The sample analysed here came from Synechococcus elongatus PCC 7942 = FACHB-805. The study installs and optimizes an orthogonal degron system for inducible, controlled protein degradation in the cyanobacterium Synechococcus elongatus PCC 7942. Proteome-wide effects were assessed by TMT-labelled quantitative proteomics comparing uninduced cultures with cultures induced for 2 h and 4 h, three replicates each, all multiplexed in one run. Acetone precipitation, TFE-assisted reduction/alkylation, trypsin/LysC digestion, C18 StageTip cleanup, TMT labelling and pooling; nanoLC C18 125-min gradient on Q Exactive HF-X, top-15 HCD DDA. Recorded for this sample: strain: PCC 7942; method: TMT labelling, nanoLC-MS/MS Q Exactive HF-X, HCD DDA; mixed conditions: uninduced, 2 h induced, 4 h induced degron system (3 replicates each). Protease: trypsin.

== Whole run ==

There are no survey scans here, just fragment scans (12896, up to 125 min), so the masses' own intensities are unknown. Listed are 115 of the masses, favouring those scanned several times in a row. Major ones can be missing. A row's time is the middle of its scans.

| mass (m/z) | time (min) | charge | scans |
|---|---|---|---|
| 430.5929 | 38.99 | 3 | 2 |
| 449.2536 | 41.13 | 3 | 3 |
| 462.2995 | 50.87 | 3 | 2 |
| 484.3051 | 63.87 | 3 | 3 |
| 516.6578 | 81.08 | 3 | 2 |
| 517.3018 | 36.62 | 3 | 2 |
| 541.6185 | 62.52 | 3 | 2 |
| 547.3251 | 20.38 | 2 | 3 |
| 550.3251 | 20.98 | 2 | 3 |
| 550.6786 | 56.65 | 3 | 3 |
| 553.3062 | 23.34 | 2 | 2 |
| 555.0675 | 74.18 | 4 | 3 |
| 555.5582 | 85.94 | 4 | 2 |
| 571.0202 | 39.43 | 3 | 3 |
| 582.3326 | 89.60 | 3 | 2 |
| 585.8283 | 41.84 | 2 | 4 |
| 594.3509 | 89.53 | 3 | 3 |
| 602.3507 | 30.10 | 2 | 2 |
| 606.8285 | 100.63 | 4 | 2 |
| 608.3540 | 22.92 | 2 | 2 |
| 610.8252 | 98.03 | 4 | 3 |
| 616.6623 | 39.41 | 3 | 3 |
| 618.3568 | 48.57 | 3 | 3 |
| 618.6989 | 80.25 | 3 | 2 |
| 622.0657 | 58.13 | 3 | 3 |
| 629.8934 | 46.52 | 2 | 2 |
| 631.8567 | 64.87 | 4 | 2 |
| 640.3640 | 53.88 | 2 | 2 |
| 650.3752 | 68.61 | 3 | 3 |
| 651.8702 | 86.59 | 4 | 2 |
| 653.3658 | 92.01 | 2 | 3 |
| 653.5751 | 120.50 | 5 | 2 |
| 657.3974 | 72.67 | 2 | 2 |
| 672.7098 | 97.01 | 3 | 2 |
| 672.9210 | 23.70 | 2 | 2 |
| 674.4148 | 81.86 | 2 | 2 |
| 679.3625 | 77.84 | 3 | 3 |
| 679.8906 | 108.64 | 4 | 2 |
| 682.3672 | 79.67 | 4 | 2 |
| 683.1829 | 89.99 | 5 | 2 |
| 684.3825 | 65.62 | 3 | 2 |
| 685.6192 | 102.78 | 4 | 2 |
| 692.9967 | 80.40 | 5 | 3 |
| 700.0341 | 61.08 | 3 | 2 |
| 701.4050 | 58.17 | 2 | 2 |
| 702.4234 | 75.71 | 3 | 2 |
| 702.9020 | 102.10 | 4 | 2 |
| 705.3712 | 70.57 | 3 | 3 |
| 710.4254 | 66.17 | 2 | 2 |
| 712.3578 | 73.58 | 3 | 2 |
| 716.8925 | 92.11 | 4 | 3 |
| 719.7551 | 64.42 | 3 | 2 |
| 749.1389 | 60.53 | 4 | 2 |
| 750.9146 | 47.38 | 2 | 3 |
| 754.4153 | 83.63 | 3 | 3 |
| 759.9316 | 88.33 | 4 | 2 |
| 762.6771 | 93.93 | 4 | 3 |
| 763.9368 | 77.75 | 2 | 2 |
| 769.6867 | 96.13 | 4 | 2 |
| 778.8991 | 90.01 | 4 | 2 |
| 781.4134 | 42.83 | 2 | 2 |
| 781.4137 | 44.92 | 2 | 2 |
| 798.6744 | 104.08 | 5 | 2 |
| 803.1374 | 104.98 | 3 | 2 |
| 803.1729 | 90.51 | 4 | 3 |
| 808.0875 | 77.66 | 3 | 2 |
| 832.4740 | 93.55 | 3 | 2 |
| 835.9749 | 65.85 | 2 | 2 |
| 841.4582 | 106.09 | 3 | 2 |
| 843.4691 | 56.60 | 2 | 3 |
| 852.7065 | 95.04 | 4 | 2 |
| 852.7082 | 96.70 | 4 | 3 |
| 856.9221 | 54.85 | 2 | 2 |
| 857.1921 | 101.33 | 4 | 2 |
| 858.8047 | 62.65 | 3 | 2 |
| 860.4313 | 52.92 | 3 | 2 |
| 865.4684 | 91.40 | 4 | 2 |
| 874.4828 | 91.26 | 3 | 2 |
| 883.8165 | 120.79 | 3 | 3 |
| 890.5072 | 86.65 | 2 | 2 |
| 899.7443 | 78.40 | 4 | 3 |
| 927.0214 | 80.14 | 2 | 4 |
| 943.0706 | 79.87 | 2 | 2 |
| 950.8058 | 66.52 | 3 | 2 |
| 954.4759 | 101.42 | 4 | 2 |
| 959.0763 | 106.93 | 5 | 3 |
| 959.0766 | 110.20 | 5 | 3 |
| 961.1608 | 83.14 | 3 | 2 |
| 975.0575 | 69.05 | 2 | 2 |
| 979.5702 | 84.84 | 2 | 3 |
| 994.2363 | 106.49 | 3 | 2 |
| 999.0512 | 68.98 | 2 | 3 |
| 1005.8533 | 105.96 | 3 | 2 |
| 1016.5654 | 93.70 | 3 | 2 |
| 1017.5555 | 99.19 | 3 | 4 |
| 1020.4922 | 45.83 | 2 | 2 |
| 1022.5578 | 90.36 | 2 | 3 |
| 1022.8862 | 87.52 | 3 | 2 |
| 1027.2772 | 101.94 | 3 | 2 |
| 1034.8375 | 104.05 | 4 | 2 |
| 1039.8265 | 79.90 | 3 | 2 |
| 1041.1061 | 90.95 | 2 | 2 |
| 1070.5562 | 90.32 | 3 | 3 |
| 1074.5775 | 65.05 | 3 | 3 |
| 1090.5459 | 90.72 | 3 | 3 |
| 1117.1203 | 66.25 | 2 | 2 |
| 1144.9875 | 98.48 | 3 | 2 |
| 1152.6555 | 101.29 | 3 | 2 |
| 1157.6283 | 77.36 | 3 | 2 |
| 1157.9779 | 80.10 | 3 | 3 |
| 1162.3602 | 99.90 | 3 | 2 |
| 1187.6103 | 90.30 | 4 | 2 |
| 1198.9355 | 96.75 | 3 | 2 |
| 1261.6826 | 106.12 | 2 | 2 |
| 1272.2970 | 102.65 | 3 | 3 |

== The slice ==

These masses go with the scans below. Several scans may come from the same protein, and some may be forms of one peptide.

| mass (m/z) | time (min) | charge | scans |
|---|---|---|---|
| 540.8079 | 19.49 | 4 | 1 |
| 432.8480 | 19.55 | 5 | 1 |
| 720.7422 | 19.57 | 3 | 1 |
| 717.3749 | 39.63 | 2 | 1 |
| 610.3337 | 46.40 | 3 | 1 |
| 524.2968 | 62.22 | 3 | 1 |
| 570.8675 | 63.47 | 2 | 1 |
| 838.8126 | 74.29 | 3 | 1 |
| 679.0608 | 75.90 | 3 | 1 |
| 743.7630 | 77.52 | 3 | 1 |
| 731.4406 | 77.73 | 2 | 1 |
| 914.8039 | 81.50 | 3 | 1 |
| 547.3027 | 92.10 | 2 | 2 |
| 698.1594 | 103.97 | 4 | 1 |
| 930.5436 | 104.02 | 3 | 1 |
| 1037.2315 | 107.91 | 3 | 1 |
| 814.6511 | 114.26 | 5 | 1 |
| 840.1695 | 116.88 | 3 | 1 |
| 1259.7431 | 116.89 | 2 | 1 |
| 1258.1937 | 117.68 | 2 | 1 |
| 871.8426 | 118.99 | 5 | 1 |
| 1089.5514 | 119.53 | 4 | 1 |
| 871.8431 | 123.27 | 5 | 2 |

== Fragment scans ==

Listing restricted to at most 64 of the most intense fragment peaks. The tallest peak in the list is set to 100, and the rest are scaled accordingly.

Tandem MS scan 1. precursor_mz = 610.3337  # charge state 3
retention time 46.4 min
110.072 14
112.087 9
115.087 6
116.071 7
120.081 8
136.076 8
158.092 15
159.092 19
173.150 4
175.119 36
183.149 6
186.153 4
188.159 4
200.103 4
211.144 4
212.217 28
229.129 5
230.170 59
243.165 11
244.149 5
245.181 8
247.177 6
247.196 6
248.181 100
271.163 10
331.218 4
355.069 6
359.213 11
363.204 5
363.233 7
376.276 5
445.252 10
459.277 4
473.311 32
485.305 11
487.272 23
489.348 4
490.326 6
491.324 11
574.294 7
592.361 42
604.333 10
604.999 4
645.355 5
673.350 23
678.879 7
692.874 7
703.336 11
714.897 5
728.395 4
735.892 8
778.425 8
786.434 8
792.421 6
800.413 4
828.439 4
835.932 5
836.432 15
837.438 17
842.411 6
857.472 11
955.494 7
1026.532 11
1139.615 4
Marked peaks: 175.119 is y1, 445.252 is y4, 574.294 is y5, 703.336 is y6, 735.892 is y12^2+, 359.213 is b1, 487.272 is b2, 673.350 is b3, 786.434 is b4, 857.472 is b5, 692.874 is b9^2+, 728.395 is b10^2+, 792.421 is b11^2+, 158.092 is y1-NH3, 229.129 is y2-NH3, 842.411 is y7-NH3, 955.494 is y8-NH3, 1026.532 is y9-NH3, 1139.615 is y10-NH3, 331.218 is a1, 459.277 is a2, 645.355 is a3, 604.333 is precursor-H2O^3+, 112.087 is imm R-NH3, 159.092 is imm W, 230.170 is intact tag
Peptide call: (+229.16)-EQWLALREEAQAR (prob. 0.99)
From: 4-alpha-glucanotransferase (Synpcc7942_1019, Q31PH0)

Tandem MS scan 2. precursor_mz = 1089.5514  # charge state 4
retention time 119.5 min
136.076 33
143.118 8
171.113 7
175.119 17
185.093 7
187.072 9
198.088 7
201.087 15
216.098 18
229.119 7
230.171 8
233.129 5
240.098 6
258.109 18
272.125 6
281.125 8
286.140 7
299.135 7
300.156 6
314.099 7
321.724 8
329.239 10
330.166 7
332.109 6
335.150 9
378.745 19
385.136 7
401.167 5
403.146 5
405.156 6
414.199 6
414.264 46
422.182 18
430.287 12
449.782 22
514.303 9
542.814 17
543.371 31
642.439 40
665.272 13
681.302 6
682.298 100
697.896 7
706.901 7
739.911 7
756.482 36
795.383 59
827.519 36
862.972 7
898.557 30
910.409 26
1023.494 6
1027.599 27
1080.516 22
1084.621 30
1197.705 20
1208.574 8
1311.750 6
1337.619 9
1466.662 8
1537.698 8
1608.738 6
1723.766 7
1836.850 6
Marked peaks: 175.119 is y1, 335.150 is y2, 422.182 is y3, 682.298 is y5, 795.383 is y6, 910.409 is y7, 1023.494 is y8, 1080.516 is y9, 1208.574 is y10, 1337.619 is y11, 1466.662 is y12, 1537.698 is y13, 1608.738 is y14, 1723.766 is y15, 1836.850 is y16, 329.239 is b1, 430.287 is b2, 543.371 is b3, 642.439 is b4, 756.482 is b5, 827.519 is b6, 898.557 is b7, 1027.599 is b8, 1084.621 is b9, 1197.705 is b10, 1311.750 is b11, 405.156 is y3-NH3, 665.272 is y5-NH3, 143.118 is GL-CO internal, 171.113 is GL internal, 187.072 is EG internal, 198.088 is NT-H2O internal, 201.087 is AE internal, 216.098 is NT internal, 229.119 is ID internal, 240.098 is EQ-H2O internal, 258.109 is EQ internal, 272.125 is AAE internal, 286.140 is DVA internal, 300.156 is EGL internal, 314.099 is DDT-H2O internal, 330.166 is TID internal, 332.109 is DDT internal, 401.167 is DVAD internal, 403.146 is ADDT internal, 414.199 is EGLN internal, 136.076 is imm Y, 230.171 is intact tag
Peptide call: (+229.16)-VTLVNAAEGLNTTIDVADDTYILDAAEEQGIDLPYSC(+57.02)R (prob. 0.90)
From: Ferredoxin-1 (petF, P0A3D2)

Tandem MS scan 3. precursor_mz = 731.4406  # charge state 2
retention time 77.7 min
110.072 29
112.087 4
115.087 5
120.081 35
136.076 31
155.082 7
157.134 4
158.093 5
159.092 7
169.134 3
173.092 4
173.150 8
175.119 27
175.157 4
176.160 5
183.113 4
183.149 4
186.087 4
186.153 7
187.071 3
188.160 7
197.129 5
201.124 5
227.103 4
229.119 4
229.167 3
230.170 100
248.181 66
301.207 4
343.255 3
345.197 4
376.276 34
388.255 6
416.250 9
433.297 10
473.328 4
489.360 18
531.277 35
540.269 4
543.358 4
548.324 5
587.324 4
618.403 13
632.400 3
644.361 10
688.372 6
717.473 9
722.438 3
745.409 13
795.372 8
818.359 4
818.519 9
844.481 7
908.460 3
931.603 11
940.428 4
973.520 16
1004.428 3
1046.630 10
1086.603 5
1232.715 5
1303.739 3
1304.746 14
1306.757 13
Marked peaks: 376.276 is y1, 489.360 is y2, 618.403 is y3, 717.473 is y4, 818.519 is y5, 931.603 is y6, 1046.630 is y7, 416.250 is b1, 531.277 is b2, 644.361 is b3, 745.409 is b4, 844.481 is b5, 973.520 is b6, 1086.603 is b7, 388.255 is a1, 722.438 is precursor-H2O^2+, 159.092 is imm W, 230.170 is intact tag
Peptide call: (+229.16)-WDLTVELK(+229.16) (prob. 0.99)
From: ATPase (Synpcc7942_0181, Q31RV6)

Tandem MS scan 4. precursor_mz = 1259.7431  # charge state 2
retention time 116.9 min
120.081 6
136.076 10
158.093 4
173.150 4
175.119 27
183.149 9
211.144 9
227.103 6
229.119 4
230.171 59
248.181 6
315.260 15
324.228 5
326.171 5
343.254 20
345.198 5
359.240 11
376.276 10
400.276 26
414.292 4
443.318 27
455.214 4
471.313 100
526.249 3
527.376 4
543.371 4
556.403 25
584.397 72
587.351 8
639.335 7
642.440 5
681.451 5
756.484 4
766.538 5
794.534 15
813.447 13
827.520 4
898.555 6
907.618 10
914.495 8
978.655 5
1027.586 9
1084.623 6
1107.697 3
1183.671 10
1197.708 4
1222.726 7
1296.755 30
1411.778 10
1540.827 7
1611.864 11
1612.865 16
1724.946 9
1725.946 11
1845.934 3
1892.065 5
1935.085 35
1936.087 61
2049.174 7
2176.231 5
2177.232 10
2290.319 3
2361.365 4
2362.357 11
Marked peaks: 175.119 is y1, 359.240 is y3, 587.351 is y5, 813.447 is y7, 914.495 is y8, 1027.586 is y9, 1183.671 is y11, 1296.755 is y12, 1411.778 is y13, 1540.827 is y14, 1611.864 is y15, 1724.946 is y16, 1935.085 is y18, 2176.231 is y21, 343.254 is b1, 400.276 is b2, 471.313 is b3, 584.397 is b4, 681.451 is b5, 794.534 is b6, 907.618 is b7, 978.655 is b8, 1107.697 is b9, 1222.726 is b10, 158.093 is y1-NH3, 315.260 is a1, 443.318 is a3, 556.403 is a4, 766.538 is a6, 183.149 is LP-CO internal, 211.144 is LP internal, 227.103 is PE internal, 229.119 is DL internal, 324.228 is LPI internal, 326.171 is PEV internal, 455.214 is PEVE internal, 526.249 is PEVEA internal, 639.335 is PILAED internal, 230.171 is intact tag, 1612.865 is y15 13C, 1725.946 is y16 13C, 1936.087 is y18 13C, 2177.232 is y21 13C
Peptide call: (+229.16)-LGALPILAEDLGVITPEVEALR (prob. 0.99)
From: 4-alpha-glucanotransferase (Synpcc7942_1019, Q31PH0)

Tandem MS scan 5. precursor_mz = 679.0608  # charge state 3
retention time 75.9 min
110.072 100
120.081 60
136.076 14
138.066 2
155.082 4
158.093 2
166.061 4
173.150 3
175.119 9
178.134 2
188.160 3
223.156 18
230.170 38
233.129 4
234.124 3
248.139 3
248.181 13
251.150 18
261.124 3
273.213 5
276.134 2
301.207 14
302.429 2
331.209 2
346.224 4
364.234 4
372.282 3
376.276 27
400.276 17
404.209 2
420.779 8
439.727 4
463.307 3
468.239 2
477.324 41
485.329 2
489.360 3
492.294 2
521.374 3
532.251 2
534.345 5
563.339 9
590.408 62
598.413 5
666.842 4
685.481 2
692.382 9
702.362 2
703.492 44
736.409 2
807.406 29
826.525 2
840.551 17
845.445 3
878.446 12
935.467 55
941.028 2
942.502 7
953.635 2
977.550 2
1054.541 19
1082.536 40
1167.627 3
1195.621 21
Marked peaks: 376.276 is y1, 477.324 is y2, 590.408 is y3, 703.492 is y4, 840.551 is y5, 420.779 is y5^2+, 953.635 is y6, 301.207 is b1, 400.276 is b2, 563.339 is b3, 692.382 is b4, 807.406 is b5, 878.446 is b6, 935.467 is b7, 1082.536 is b8, 1195.621 is b9, 666.842 is b10^2+, 685.481 is y4-H2O, 273.213 is a1, 372.282 is a2, 1054.541 is a8, 1167.627 is a9, 223.156 is IH-CO internal, 251.150 is IH internal, 276.134 is AGF internal, 364.234 is IHL internal, 110.072 is imm H, 120.081 is imm F, 136.076 is imm Y, 230.170 is intact tag
Peptide call: (+229.16)-AVYEDAGFIHLLTK(+229.16) (prob. 0.99)
From: ABC-type nitrate/sulfonate/bicarbonate transport systems periplasmic components-like (Synpcc7942_2107, Q31LD2)
Probable second peptide in the scan: (+229.16)-VGVLVEVNC(+57.02)ETDFVAR [z=3] - 175.119 is y1, 485.329 is b3, 492.294 is y4, 598.413 is b4, 826.525 is b6

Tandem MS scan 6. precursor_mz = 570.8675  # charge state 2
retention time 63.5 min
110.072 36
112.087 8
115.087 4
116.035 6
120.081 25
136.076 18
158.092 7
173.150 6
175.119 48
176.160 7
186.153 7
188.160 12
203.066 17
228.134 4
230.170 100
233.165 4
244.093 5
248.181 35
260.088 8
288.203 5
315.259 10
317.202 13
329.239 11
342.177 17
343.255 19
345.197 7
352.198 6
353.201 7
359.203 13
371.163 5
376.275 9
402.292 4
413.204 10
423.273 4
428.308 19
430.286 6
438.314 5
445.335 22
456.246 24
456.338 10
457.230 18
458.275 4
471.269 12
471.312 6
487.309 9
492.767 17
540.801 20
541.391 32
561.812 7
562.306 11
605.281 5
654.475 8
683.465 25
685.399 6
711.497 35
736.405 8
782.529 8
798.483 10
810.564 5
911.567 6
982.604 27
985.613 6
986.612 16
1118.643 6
Marked peaks: 175.119 is y1, 359.203 is y3, 458.275 is y4, 685.399 is y6, 798.483 is y7, 343.255 is b1, 456.338 is b2, 683.465 is b4, 782.529 is b5, 158.092 is y1-NH3, 342.177 is y3-NH3, 315.259 is a1, 112.087 is imm R-NH3, 230.170 is intact tag
Peptide call: (+229.16)-LLNLVPSR (prob. 0.99)
From: ATPase (Synpcc7942_0181, Q31RV6)

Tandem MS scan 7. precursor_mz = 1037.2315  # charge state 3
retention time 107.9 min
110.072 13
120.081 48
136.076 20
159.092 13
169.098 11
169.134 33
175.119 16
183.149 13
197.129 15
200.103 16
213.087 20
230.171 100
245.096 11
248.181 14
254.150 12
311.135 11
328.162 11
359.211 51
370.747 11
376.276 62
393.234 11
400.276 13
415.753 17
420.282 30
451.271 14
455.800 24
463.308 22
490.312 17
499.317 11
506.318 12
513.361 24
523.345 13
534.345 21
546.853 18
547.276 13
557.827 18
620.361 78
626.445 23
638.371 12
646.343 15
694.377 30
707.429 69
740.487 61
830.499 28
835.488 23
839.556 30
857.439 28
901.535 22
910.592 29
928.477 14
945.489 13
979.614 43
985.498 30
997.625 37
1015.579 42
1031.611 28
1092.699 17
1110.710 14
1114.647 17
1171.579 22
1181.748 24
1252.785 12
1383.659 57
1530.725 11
Marked peaks: 376.276 is y1, 463.308 is y2, 534.345 is y3, 694.377 is y4, 857.439 is y5, 928.477 is y6, 985.498 is y7, 1171.579 is y8, 1383.659 is y10, 1530.725 is y11, 400.276 is b2, 513.361 is b3, 626.445 is b4, 740.487 is b5, 839.556 is b6, 910.592 is b7, 997.625 is b8, 1110.710 is b9, 1181.748 is b10, 1252.785 is b11, 979.614 is b8-H2O, 1092.699 is b9-H2O, 200.103 is AQ internal, 213.087 is PD internal, 328.162 is AQQ internal, 120.081 is imm F, 136.076 is imm Y, 159.092 is imm W, 230.171 is intact tag
Peptide call: (+229.16)-GLILNVASIAAQQAFPDWGAYC(+57.02)ASK(+229.16) (prob. 0.99)
From: Probable short-chain dehydrogenase (Synpcc7942_1596, Q54767)

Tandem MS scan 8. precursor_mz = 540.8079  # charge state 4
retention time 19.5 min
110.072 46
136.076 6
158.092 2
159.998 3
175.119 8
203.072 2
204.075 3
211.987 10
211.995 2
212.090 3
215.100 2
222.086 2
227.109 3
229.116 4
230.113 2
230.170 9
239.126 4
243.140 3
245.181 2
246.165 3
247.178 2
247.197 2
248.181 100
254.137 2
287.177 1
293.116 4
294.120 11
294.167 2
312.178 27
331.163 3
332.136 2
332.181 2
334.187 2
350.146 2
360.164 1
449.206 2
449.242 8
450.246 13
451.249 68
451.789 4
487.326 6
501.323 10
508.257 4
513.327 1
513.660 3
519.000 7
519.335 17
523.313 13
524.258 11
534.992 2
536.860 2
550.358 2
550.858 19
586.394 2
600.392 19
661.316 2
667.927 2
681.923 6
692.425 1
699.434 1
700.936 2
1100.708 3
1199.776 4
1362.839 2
Marked peaks: 175.119 is y1, 312.178 is y2, 524.258 is y4, 661.316 is y5, 331.163 is y5^2+, 451.789 is b4^2+, 501.323 is b5^2+, 1100.708 is b6, 550.858 is b6^2+, 1199.776 is b7, 600.392 is b7^2+, 1362.839 is b8, 681.923 is b8^2+, 158.092 is y1-NH3, 294.167 is y2-H2O, 350.146 is HPD internal, 110.072 is imm H, 136.076 is imm Y, 230.170 is intact tag
Peptide call: (+229.16)-VK(+229.16)ESVVVYHHPDHR (prob. 0.99)
From: Ferredoxin-thioredoxin reductase, variable chain (ftrV, P24018)

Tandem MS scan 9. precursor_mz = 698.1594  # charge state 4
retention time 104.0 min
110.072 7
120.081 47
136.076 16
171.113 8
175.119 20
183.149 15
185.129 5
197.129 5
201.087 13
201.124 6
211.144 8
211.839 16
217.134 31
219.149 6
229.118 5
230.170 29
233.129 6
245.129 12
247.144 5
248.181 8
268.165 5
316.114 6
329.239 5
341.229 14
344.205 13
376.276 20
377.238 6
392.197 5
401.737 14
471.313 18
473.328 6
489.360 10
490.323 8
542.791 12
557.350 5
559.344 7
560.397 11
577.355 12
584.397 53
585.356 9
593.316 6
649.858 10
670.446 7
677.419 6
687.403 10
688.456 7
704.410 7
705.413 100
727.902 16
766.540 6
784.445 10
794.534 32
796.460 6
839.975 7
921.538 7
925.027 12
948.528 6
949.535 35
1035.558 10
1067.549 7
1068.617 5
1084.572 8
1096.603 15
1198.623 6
Compared with scan 4, the neutral mass is about 271.14 Da heavier. Recurring here: scan 4's b3, b4, b6 and y1. Moved by the same mass: that scan's y7 to 1084.572 (y9 here).
Marked peaks: 175.119 is y1, 1084.572 is y9, 542.791 is y9^2+, 593.316 is y10^2+, 649.858 is y11^2+, 727.902 is y13^2+, 784.445 is y14^2+, 471.313 is b3, 584.397 is b4, 794.534 is b6, 1067.549 is y9-NH3, 766.540 is a6, 316.114 is AED internal, 341.229 is ALR internal, 230.170 is intact tag
Peptide call: (+229.16)-LGALPILAEDLGVITPEVEALRDR (prob. 0.90)
From: 4-alpha-glucanotransferase (Synpcc7942_1019, Q31PH0)

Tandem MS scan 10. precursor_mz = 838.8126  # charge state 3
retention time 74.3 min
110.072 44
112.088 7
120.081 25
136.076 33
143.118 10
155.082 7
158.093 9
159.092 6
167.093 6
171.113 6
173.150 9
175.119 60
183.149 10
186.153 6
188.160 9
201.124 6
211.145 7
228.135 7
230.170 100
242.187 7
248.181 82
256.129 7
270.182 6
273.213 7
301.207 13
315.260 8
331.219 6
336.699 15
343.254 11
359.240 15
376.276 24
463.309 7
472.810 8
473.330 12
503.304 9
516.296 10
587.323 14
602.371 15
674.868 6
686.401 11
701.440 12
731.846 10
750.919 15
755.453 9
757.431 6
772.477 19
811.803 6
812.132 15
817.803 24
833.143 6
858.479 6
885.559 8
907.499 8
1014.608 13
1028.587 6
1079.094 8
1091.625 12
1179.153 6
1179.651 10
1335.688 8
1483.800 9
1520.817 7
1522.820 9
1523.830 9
Marked peaks: 175.119 is y1, 336.699 is y5^2+, 750.919 is y13^2+, 907.499 is y16^2+, 331.219 is b1, 503.304 is b3, 602.371 is b4, 701.440 is b5, 772.477 is b6, 885.559 is b7, 1014.608 is b8, 158.093 is y1-NH3, 1483.800 is y13-NH3, 833.143 is precursor-NH3^3+, 256.129 is PGT internal, 270.182 is VVA internal, 112.088 is imm R-NH3, 120.081 is imm F, 230.170 is intact tag
Peptide call: (+229.16)-TATVVALEPGTLFVVDRNNLR (prob. 0.99)
From: Cyclic nucleotide-binding (Synpcc7942_0664, Q31QH3)
Probable second peptide in the scan: (+229.16)-LEDVATIGIGYAAR [z=2] - 587.323 is b3, 757.431 is b5, 858.479 is b6, 1028.587 is b8, 1091.625 is y11, 1335.688 is y13

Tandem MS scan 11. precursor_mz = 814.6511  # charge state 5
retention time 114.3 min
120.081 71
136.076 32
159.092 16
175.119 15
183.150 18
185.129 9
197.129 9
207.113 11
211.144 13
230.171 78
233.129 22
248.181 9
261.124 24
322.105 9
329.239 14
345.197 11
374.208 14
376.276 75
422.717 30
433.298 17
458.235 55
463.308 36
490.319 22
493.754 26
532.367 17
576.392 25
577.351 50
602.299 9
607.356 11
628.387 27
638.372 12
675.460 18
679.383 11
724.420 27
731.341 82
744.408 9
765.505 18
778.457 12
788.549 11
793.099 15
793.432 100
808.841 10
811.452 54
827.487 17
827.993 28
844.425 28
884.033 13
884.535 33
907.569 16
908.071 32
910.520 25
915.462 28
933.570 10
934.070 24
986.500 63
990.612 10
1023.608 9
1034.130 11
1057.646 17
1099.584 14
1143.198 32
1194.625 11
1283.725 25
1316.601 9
Marked peaks: 376.276 is y1, 490.319 is y2, 577.351 is y3, 724.420 is y4, 811.452 is y5, 910.520 is y6, 1023.608 is y7, 1283.725 is y9, 345.197 is b1, 602.299 is b4, 731.341 is b5, 844.425 is b6, 915.462 is b7, 986.500 is b8, 1099.584 is b9, 183.150 is PI-CO internal, 185.129 is IA internal, 211.144 is PI internal, 233.129 is PY-CO internal, 261.124 is PY internal, 374.208 is PYL internal, 120.081 is imm F, 136.076 is imm Y, 159.092 is imm W, 230.171 is intact tag
Peptide call: (+229.16)-DAEGEIAAILTEWNGK(+229.16)PISANFPYLVSFSNK(+229.16) (prob. 0.90)
From: Ferredoxin-thioredoxin reductase, variable chain (ftrV, P24018)

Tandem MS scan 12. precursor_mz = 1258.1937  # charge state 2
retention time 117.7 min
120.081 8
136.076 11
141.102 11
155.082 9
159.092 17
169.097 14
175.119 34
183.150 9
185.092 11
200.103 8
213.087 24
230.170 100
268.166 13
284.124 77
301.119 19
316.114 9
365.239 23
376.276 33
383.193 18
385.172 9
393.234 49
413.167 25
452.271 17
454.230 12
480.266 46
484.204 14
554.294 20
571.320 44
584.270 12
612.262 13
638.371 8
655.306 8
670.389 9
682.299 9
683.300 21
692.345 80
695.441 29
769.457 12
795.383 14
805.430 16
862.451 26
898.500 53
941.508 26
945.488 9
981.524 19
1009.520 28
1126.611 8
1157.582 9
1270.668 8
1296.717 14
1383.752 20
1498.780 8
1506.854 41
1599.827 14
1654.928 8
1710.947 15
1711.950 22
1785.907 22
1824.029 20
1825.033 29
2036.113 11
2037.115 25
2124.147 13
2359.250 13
Marked peaks: 175.119 is y1, 571.320 is y5, 670.389 is y6, 769.457 is y7, 898.500 is y8, 1126.611 is y10, 1296.717 is y12, 1506.854 is y14, 1710.947 is y16, 1824.029 is y17, 2036.113 is y19, 393.234 is b1, 480.266 is b2, 692.345 is b4, 805.430 is b5, 862.451 is b6, 1009.520 is b7, 554.294 is y5-NH3, 365.239 is a1, 452.271 is a2, 981.524 is a7, 155.082 is PG internal, 185.092 is SP internal, 213.087 is PD internal, 268.166 is PIG internal, 383.193 is PDIG internal, 120.081 is imm F, 136.076 is imm Y, 230.170 is intact tag, 1711.950 is y16 13C, 1825.033 is y17 13C, 2037.115 is y19 13C
Peptide call: (+229.16)-YSPDIGFPIGILDEVVPGLER (prob. 0.99)
From: ATPase (Synpcc7942_0181, Q31RV6)

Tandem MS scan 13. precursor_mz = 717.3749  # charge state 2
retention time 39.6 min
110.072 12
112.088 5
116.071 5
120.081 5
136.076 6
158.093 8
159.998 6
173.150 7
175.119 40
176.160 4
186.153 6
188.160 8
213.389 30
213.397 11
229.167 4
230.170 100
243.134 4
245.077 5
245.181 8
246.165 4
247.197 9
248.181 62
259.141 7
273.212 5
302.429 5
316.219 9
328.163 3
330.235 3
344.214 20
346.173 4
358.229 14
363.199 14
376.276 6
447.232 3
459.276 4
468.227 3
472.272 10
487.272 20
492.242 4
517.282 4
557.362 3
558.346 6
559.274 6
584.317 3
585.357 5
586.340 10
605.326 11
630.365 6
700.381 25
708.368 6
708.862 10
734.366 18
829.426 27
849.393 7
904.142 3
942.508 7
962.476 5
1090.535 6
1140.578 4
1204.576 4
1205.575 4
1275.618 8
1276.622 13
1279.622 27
Marked peaks: 175.119 is y1, 363.199 is y3, 492.242 is y4, 605.326 is y5, 734.366 is y6, 849.393 is y7, 962.476 is y8, 1090.535 is y9, 344.214 is b1, 472.272 is b2, 585.357 is b3, 700.381 is b4, 829.426 is b5, 942.508 is b6, 158.093 is y1-NH3, 259.141 is y2-NH3, 346.173 is y3-NH3, 1140.578 is b8-H2O, 316.219 is a1, 557.362 is a3, 708.368 is precursor-H2O^2+, 708.862 is precursor-NH3^2+, 112.088 is imm R-NH3, 230.170 is intact tag
Peptide call: (+229.16)-NQLDELESTR (prob. 0.99)
From: ATPase (Synpcc7942_0181, Q31RV6)

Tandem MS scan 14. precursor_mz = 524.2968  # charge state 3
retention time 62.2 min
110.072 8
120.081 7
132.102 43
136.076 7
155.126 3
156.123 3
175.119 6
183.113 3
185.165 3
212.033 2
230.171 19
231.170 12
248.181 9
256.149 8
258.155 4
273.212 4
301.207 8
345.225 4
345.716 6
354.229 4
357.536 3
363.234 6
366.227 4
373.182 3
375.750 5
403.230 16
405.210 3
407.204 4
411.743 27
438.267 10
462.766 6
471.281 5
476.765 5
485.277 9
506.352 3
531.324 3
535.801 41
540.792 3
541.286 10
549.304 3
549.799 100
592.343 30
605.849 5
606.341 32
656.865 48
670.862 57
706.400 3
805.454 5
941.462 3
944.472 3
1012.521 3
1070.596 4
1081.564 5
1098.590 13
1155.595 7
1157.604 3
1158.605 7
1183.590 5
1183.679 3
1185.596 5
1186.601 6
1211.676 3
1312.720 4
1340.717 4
Marked peaks: 132.102 is y1, 231.170 is y2, 301.207 is b1, 438.267 is b2, 354.229 is b4^2+, 411.743 is b5^2+, 485.277 is b6^2+, 1098.590 is b7, 549.799 is b7^2+, 1211.676 is b8, 606.341 is b8^2+, 1340.717 is b9, 670.862 is b9^2+, 345.225 is b4-H2O^2+, 345.716 is b4-NH3^2+, 805.454 is b5-NH3, 403.230 is b5-NH3^2+, 476.765 is b6-NH3^2+, 1081.564 is b7-NH3, 540.792 is b7-H2O^2+, 541.286 is b7-NH3^2+, 273.212 is a1, 1070.596 is a7, 1183.679 is a8, 1312.720 is a9, 110.072 is imm H, 120.081 is imm F, 230.171 is intact tag
Peptide call: (+229.16)-AHLRDFELEVI (prob. 0.99)
From: Ferredoxin-thioredoxin reductase, variable chain (ftrV, P24018)

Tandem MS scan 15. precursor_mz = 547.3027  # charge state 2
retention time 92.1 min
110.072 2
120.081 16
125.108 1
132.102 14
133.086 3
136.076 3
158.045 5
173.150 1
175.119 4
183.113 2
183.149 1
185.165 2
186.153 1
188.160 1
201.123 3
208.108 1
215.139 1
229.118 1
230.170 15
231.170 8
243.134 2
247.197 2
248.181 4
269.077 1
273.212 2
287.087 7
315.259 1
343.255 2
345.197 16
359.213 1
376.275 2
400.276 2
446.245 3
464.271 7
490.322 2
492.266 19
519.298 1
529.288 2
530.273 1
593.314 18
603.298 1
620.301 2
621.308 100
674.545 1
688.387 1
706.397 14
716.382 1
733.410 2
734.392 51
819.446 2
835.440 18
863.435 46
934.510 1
Compared with scan 14, the neutral mass is about 477.28 Da lighter. Recurring here: that scan's y1 and y2. Moved by the same mass: that scan's b7 to 621.308 (b3 here), b8 to 734.392 (b4 here), b9 to 863.435 (b5 here).
Marked peaks: 132.102 is y1, 231.170 is y2, 345.197 is b1, 492.266 is b2, 621.308 is b3, 734.392 is b4, 863.435 is b5, 603.298 is b3-H2O, 716.382 is b4-H2O, 464.271 is a2, 593.314 is a3, 706.397 is a4, 835.440 is a5, 201.123 is EV-CO internal, 215.139 is EL-CO internal, 229.118 is EV internal, 243.134 is EL internal, 120.081 is imm F, 230.170 is intact tag
Peptide call: (+229.16)-DFELEVI (prob. 0.99)
From: Ferredoxin-thioredoxin reductase, variable chain (ftrV, P24018)

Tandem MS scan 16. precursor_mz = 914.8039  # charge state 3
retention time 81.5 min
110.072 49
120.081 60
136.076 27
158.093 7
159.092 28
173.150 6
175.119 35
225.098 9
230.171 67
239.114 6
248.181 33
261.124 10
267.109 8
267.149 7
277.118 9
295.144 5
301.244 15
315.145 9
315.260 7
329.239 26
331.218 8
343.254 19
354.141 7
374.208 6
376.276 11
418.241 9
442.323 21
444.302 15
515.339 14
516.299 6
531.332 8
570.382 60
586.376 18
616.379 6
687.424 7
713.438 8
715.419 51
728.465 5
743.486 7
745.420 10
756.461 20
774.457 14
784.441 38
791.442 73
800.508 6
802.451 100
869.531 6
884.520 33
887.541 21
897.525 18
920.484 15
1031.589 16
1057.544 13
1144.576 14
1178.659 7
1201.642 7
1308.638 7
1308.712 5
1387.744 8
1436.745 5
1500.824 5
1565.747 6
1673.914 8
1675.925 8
Marked peaks: 175.119 is y1, 418.241 is y4, 791.442 is y7, 920.484 is y8, 1057.544 is y9, 1144.576 is y10, 329.239 is b1, 442.323 is b2, 570.382 is b3, 756.461 is b4, 884.520 is b5, 1031.589 is b6, 1178.659 is b7, 158.093 is y1-NH3, 301.244 is a1, 728.465 is a4, 225.098 is SH internal, 239.114 is HE-CO internal, 261.124 is PY internal, 267.109 is HE internal, 267.149 is FF-CO internal, 277.118 is FE internal, 295.144 is FF internal, 315.145 is QW internal, 354.141 is SHE internal, 374.208 is PYI internal, 110.072 is imm H, 120.081 is imm F, 136.076 is imm Y, 159.092 is imm W, 230.171 is intact tag
Peptide call: (+229.16)-VLQWQFFEQYSHEPYIATAR (prob. 0.99)
From: Probable glutathione S-transferase (Synpcc7942_2139, Q31LA0)

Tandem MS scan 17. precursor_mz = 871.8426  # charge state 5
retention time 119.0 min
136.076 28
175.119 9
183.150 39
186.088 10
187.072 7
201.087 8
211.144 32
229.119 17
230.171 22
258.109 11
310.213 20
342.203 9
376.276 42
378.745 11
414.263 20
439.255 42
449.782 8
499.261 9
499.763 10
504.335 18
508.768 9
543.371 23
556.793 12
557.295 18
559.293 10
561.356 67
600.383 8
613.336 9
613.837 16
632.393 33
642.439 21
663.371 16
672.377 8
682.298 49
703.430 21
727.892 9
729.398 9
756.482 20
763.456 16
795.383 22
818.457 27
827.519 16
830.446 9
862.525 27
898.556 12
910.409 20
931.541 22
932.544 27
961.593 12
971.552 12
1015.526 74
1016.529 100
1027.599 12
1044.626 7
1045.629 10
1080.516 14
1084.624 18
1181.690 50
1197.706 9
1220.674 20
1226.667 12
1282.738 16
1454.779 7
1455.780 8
Same neutral mass as scan 2, at another charge. Shared peaks include scan 2's b8, b9, b10, y1, y5, y6, y7 and y9.
Marked peaks: 175.119 is y1, 682.298 is y5, 795.383 is y6, 910.409 is y7, 1080.516 is y9, 543.371 is b3, 642.439 is b4, 756.482 is b5, 827.519 is b6, 898.556 is b7, 1027.599 is b8, 1084.624 is b9, 1197.706 is b10, 258.109 is AEG internal, 342.203 is ILD internal, 439.255 is IDLP internal, 136.076 is imm Y, 230.171 is intact tag
Peptide call: (+229.16)-VTLVNAAEGLNTTIDVADDTYILDAAEEQGIDLPYSC(+57.02)R (prob. 0.90)
From: Ferredoxin-1 (petF, P0A3D2)
Probable second peptide in the scan: (+229.16)-LVTYGVVSGDITPIEEIGIVGVR [z=3] - 600.383 is y6, 763.456 is b5, 862.525 is b6, 961.593 is b7, 971.552 is y9, 1181.690 is y11, 1220.674 is b10, 1282.738 is y12

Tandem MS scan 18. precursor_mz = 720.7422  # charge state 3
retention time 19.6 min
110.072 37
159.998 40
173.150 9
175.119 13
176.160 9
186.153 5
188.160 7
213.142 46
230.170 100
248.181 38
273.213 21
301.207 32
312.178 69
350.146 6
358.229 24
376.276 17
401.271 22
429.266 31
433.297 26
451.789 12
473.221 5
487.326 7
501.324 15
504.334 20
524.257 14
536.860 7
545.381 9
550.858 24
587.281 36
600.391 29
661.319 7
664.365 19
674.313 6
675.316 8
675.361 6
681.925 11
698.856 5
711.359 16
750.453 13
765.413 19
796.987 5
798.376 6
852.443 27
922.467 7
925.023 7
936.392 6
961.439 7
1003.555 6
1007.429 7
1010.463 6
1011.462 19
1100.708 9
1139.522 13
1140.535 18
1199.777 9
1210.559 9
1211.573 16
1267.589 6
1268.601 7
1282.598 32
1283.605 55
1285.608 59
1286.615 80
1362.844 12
The same neutral mass as scan 8, at another charge and at about the same time. The peaks in common include that scan's b7, b7^2+, b8, b8^2+, y1, y2, y4 and y5.
Marked peaks: 175.119 is y1, 312.178 is y2, 524.257 is y4, 661.319 is y5, 798.376 is y6, 961.439 is y7, 451.789 is b4^2+, 501.324 is b5^2+, 1100.708 is b6, 550.858 is b6^2+, 1199.777 is b7, 600.391 is b7^2+, 1362.844 is b8, 681.925 is b8^2+, 750.453 is b9^2+, 925.023 is b12^2+, 350.146 is HPD internal, 110.072 is imm H, 230.170 is intact tag
Peptide call: (+229.16)-VK(+229.16)ESVVVYHHPDHR (prob. 0.99)
From: Ferredoxin-thioredoxin reductase, variable chain (ftrV, P24018)

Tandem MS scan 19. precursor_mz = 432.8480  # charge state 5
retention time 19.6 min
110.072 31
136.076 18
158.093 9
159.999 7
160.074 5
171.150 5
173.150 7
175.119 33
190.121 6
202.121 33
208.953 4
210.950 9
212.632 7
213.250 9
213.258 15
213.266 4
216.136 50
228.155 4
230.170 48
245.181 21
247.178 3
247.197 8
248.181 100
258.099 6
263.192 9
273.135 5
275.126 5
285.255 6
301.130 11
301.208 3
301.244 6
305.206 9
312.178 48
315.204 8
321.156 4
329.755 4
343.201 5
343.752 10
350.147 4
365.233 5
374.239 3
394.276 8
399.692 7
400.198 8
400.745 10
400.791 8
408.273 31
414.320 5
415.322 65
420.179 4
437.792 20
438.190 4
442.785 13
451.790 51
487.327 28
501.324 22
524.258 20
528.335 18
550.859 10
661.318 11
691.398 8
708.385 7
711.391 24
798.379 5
The same neutral mass as scan 8, in a different charge state and at about the same time. Shared peaks include that scan's b4^2+, b5^2+, b6^2+, y1, y2, y4 and y5.
Marked peaks: 175.119 is y1, 312.178 is y2, 524.258 is y4, 661.318 is y5, 798.379 is y6, 399.692 is y6^2+, 343.752 is b2^2+, 408.273 is b3^2+, 451.790 is b4^2+, 501.324 is b5^2+, 550.859 is b6^2+, 158.093 is y1-NH3, 442.785 is b4-H2O^2+, 301.244 is a1, 350.147 is HPD internal, 400.198 is VYH internal, 438.190 is YHH internal, 110.072 is imm H, 136.076 is imm Y, 230.170 is intact tag
Peptide call: (+229.16)-VK(+229.16)ESVVVYHHPDHR (prob. 0.99)
From: Ferredoxin-thioredoxin reductase, variable chain (ftrV, P24018)

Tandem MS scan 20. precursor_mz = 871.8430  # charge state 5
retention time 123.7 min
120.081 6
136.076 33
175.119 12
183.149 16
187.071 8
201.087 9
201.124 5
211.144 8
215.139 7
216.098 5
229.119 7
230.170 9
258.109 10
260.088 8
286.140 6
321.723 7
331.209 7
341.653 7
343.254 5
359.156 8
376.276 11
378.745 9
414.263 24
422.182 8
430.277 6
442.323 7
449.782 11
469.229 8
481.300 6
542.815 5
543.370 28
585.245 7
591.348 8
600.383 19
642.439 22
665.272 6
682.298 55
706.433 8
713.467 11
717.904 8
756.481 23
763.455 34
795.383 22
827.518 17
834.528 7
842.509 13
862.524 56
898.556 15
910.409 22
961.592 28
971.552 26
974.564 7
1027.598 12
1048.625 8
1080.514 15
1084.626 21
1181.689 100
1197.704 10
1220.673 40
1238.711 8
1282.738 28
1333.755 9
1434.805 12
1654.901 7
The same precursor as scan 17, but 5 min later. The peaks in common include that scan's b8, b9, b10, y1, y5, y6, y7 and y9.
Marked peaks: 175.119 is y1, 422.182 is y3, 585.245 is y4, 682.298 is y5, 341.653 is y5^2+, 795.383 is y6, 910.409 is y7, 1080.514 is y9, 543.370 is b3, 642.439 is b4, 756.481 is b5, 827.518 is b6, 898.556 is b7, 1027.598 is b8, 1084.626 is b9, 1197.704 is b10, 665.272 is y5-NH3, 258.109 is AEG internal, 286.140 is DVA internal, 136.076 is imm Y, 230.170 is intact tag
Peptide call: (+229.16)-VTLVNAAEGLNTTIDVADDTYILDAAEEQGIDLPYSC(+57.02)R (prob. 0.90)
From: Ferredoxin-1 (petF, P0A3D2)
Probable second peptide in the scan: (+229.16)-LVTYGVVSGDITPIEEIGIVGVR [z=3] - 331.209 is y3, 430.277 is y4, 442.323 is b2, 600.383 is y6, 706.433 is b4, 713.467 is y7, 763.455 is b5, 842.509 is y8, 862.524 is b6, 961.592 is b7, 971.552 is y9, 1048.625 is b8, 1181.689 is y11, 1220.673 is b10, 1282.738 is y12, 1333.755 is b11, 1434.805 is b12, 1654.901 is y16

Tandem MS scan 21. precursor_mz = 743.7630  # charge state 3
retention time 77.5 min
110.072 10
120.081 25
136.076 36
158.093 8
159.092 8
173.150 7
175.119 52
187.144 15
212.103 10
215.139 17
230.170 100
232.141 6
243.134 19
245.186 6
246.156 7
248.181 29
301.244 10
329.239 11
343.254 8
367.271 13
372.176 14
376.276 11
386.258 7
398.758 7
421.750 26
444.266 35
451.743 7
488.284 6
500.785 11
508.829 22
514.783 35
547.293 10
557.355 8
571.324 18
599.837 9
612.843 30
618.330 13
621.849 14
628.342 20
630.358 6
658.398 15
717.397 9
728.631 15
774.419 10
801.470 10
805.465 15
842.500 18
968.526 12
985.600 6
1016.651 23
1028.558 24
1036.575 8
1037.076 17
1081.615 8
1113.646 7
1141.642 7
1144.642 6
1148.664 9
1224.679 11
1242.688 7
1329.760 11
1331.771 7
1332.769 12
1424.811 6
Marked peaks: 175.119 is y1, 628.342 is y5, 985.600 is y6, 1148.664 is y7, 1424.811 is y9, 329.239 is b1, 444.266 is b2, 557.355 is b3, 658.398 is b4, 805.465 is b5, 968.526 is b6, 1081.615 is b7, 801.470 is b9^2+, 158.093 is y1-NH3, 301.244 is a1, 120.081 is imm F, 136.076 is imm Y, 230.170 is intact tag
Peptide call: (+229.16)-VDITFYLYK(+229.16)PNIER (prob. 0.99)
From: ATPase (Synpcc7942_0181, Q31RV6)

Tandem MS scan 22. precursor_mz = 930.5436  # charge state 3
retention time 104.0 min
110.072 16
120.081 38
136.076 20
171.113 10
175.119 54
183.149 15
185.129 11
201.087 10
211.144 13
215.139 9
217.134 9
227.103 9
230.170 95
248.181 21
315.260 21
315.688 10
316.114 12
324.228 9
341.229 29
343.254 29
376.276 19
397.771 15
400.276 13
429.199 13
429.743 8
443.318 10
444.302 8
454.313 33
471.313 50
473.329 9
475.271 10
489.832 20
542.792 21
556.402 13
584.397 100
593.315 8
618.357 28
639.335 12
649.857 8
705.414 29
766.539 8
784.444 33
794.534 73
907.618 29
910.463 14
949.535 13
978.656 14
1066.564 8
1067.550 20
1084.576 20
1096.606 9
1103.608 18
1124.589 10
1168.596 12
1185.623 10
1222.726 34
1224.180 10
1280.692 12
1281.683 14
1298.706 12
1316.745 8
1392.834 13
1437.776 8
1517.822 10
The same neutral mass as scan 9, in a different charge state and at about the same time. The peaks in common include that scan's b4, b6, y1, y9, y9^2+, y10^2+, y11^2+ and y14^2+.
Marked peaks: 175.119 is y1, 315.688 is y5^2+, 429.743 is y7^2+, 1084.576 is y9, 542.792 is y9^2+, 1185.623 is y10, 593.315 is y10^2+, 1298.706 is y11, 649.857 is y11^2+, 784.444 is y14^2+, 1103.608 is y20^2+, 1224.180 is y23^2+, 343.254 is b1, 400.276 is b2, 471.313 is b3, 584.397 is b4, 794.534 is b6, 907.618 is b7, 978.656 is b8, 1222.726 is b10, 1392.834 is b12, 1066.564 is y9-H2O, 1067.550 is y9-NH3, 1168.596 is y10-NH3, 1280.692 is y11-H2O, 1281.683 is y11-NH3, 1437.776 is y13-NH3, 315.260 is a1, 443.318 is a3, 556.402 is a4, 766.539 is a6, 171.113 is LG internal, 183.149 is LP-CO internal, 185.129 is AL internal, 201.087 is AE internal, 211.144 is LP internal, 215.139 is IT internal, 227.103 is PE internal, 316.114 is AED internal, 324.228 is LPI internal, 341.229 is ALR internal, 429.199 is LAED internal, 639.335 is PILAED internal, 230.170 is intact tag
Peptide call: (+229.16)-LGALPILAEDLGVITPEVEALRDR (prob. 0.99)
From: 4-alpha-glucanotransferase (Synpcc7942_1019, Q31PH0)

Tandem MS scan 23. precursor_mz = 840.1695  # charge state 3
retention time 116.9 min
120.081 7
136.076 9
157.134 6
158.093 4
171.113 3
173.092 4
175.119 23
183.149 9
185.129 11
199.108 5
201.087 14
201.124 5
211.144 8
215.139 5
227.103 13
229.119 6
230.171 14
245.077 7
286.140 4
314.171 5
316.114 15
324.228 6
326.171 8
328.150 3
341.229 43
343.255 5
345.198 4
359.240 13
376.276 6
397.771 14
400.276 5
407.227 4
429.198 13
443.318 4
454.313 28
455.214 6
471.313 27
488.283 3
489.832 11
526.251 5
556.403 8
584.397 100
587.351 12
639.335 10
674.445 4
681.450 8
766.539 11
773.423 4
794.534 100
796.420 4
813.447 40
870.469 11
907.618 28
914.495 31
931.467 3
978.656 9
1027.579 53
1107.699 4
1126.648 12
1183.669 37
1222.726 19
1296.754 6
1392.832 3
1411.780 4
Same neutral mass as scan 4, at another charge and at about the same time. Shared peaks include that scan's y3, y5, y7, y8, y9, y11, y12 and y13.
Marked peaks: 175.119 is y1, 359.240 is y3, 488.283 is y4, 587.351 is y5, 813.447 is y7, 407.227 is y7^2+, 914.495 is y8, 1027.579 is y9, 1126.648 is y10, 1183.669 is y11, 1296.754 is y12, 1411.780 is y13, 343.255 is b1, 400.276 is b2, 471.313 is b3, 584.397 is b4, 681.450 is b5, 794.534 is b6, 907.618 is b7, 978.656 is b8, 1107.699 is b9, 1222.726 is b10, 1392.832 is b12, 158.093 is y1-NH3, 341.229 is y3-H2O, 796.420 is y7-NH3, 443.318 is a3, 556.403 is a4, 766.539 is a6, 157.134 is AL-CO internal, 171.113 is LG internal, 173.092 is AE-CO internal, 183.149 is LP-CO internal, 185.129 is AL internal, 199.108 is TP internal, 201.087 is AE internal, 201.124 is DL-CO internal, 211.144 is LP internal, 215.139 is IT internal, 227.103 is PE internal, 229.119 is DL internal, 245.077 is ED internal, 286.140 is DLG internal, 314.171 is LAE internal, 316.114 is AED internal, 324.228 is LPI internal, 326.171 is PEV internal, 328.150 is TPE internal, 429.198 is LAED internal, 455.214 is PEVE internal, 526.251 is PEVEA internal, 639.335 is PILAED internal, 230.171 is intact tag
Peptide call: (+229.16)-LGALPILAEDLGVITPEVEALR (prob. 0.90)
From: 4-alpha-glucanotransferase (Synpcc7942_1019, Q31PH0)

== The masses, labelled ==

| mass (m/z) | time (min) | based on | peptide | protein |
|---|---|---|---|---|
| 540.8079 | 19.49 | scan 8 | (+229.16)-VK(+229.16)ESVVVYHHPDHR | ftrV |
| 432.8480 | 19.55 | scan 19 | (+229.16)-VK(+229.16)ESVVVYHHPDHR | ftrV |
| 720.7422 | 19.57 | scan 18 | (+229.16)-VK(+229.16)ESVVVYHHPDHR | ftrV |
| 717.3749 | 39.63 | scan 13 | (+229.16)-NQLDELESTR | ATPase (Q31RV6) |
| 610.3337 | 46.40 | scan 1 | (+229.16)-EQWLALREEAQAR | 4-alpha-glucanotransferase (Q31PH0) |
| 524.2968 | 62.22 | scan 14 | (+229.16)-AHLRDFELEVI | ftrV |
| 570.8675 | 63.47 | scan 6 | (+229.16)-LLNLVPSR | ATPase (Q31RV6) |
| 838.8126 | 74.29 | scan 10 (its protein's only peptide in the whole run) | (+229.16)-TATVVALEPGTLFVVDRNNLR | Cyclic nucleotide-binding (Q31QH3) (rests on one peptide) |
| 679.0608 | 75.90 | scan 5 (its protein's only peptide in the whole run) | (+229.16)-AVYEDAGFIHLLTK(+229.16) | ABC-type nitrate/sulfonate/bicarbonate transport systems periplasmic components-like (Q31LD2) (rests on one peptide) |
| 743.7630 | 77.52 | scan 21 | (+229.16)-VDITFYLYK(+229.16)PNIER | ATPase (Q31RV6) |
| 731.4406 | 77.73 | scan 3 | (+229.16)-WDLTVELK(+229.16) | ATPase (Q31RV6) |
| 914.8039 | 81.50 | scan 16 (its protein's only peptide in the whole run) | (+229.16)-VLQWQFFEQYSHEPYIATAR | Probable glutathione S-transferase (Q31LA0) (rests on one peptide) |
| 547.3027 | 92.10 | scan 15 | (+229.16)-DFELEVI | ftrV |
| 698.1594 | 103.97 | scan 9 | (+229.16)-LGALPILAEDLGVITPEVEALRDR | 4-alpha-glucanotransferase (Q31PH0) |
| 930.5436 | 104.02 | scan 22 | (+229.16)-LGALPILAEDLGVITPEVEALRDR | 4-alpha-glucanotransferase (Q31PH0) |
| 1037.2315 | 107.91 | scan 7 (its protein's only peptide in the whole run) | (+229.16)-GLILNVASIAAQQAFPDWGAYC(+57.02)ASK(+229.16) | Probable short-chain dehydrogenase (Q54767) (rests on one peptide) |
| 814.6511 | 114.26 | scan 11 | (+229.16)-DAEGEIAAILTEWNGK(+229.16)PISANFPYLVSFSNK(+229.16) | ftrV |
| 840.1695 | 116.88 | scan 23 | (+229.16)-LGALPILAEDLGVITPEVEALR | 4-alpha-glucanotransferase (Q31PH0) |
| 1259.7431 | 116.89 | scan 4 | (+229.16)-LGALPILAEDLGVITPEVEALR | 4-alpha-glucanotransferase (Q31PH0) |
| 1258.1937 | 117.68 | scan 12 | (+229.16)-YSPDIGFPIGILDEVVPGLER | ATPase (Q31RV6) |
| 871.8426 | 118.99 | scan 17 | (+229.16)-VTLVNAAEGLNTTIDVADDTYILDAAEEQGIDLPYSC(+57.02)R | petF |
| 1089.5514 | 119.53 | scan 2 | (+229.16)-VTLVNAAEGLNTTIDVADDTYILDAAEEQGIDLPYSC(+57.02)R | petF |
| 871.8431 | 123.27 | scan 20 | (+229.16)-VTLVNAAEGLNTTIDVADDTYILDAAEEQGIDLPYSC(+57.02)R | petF |

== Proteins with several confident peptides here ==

- Scans 1, 4, 9, 22 and 23: 3 peptides of 4-alpha-glucanotransferase (Synpcc7942_1019, Q31PH0). These scans cover residues 197-209 and 336-359 of its 499 residues.
- Scans 3, 6, 12, 13 and 21: 5 peptides of ATPase (Synpcc7942_0181, Q31RV6). These scans cover residues 89-102, 112-132, 197-204, 268-277 and 446-453 of its 457 residues.
- Scans 8, 11, 14, 15, 18 and 19: 4 peptides of Ferredoxin-thioredoxin reductase, variable chain (ftrV, P24018). These scans cover residues 9-22, 30-60 and 63-73 of its 73 residues.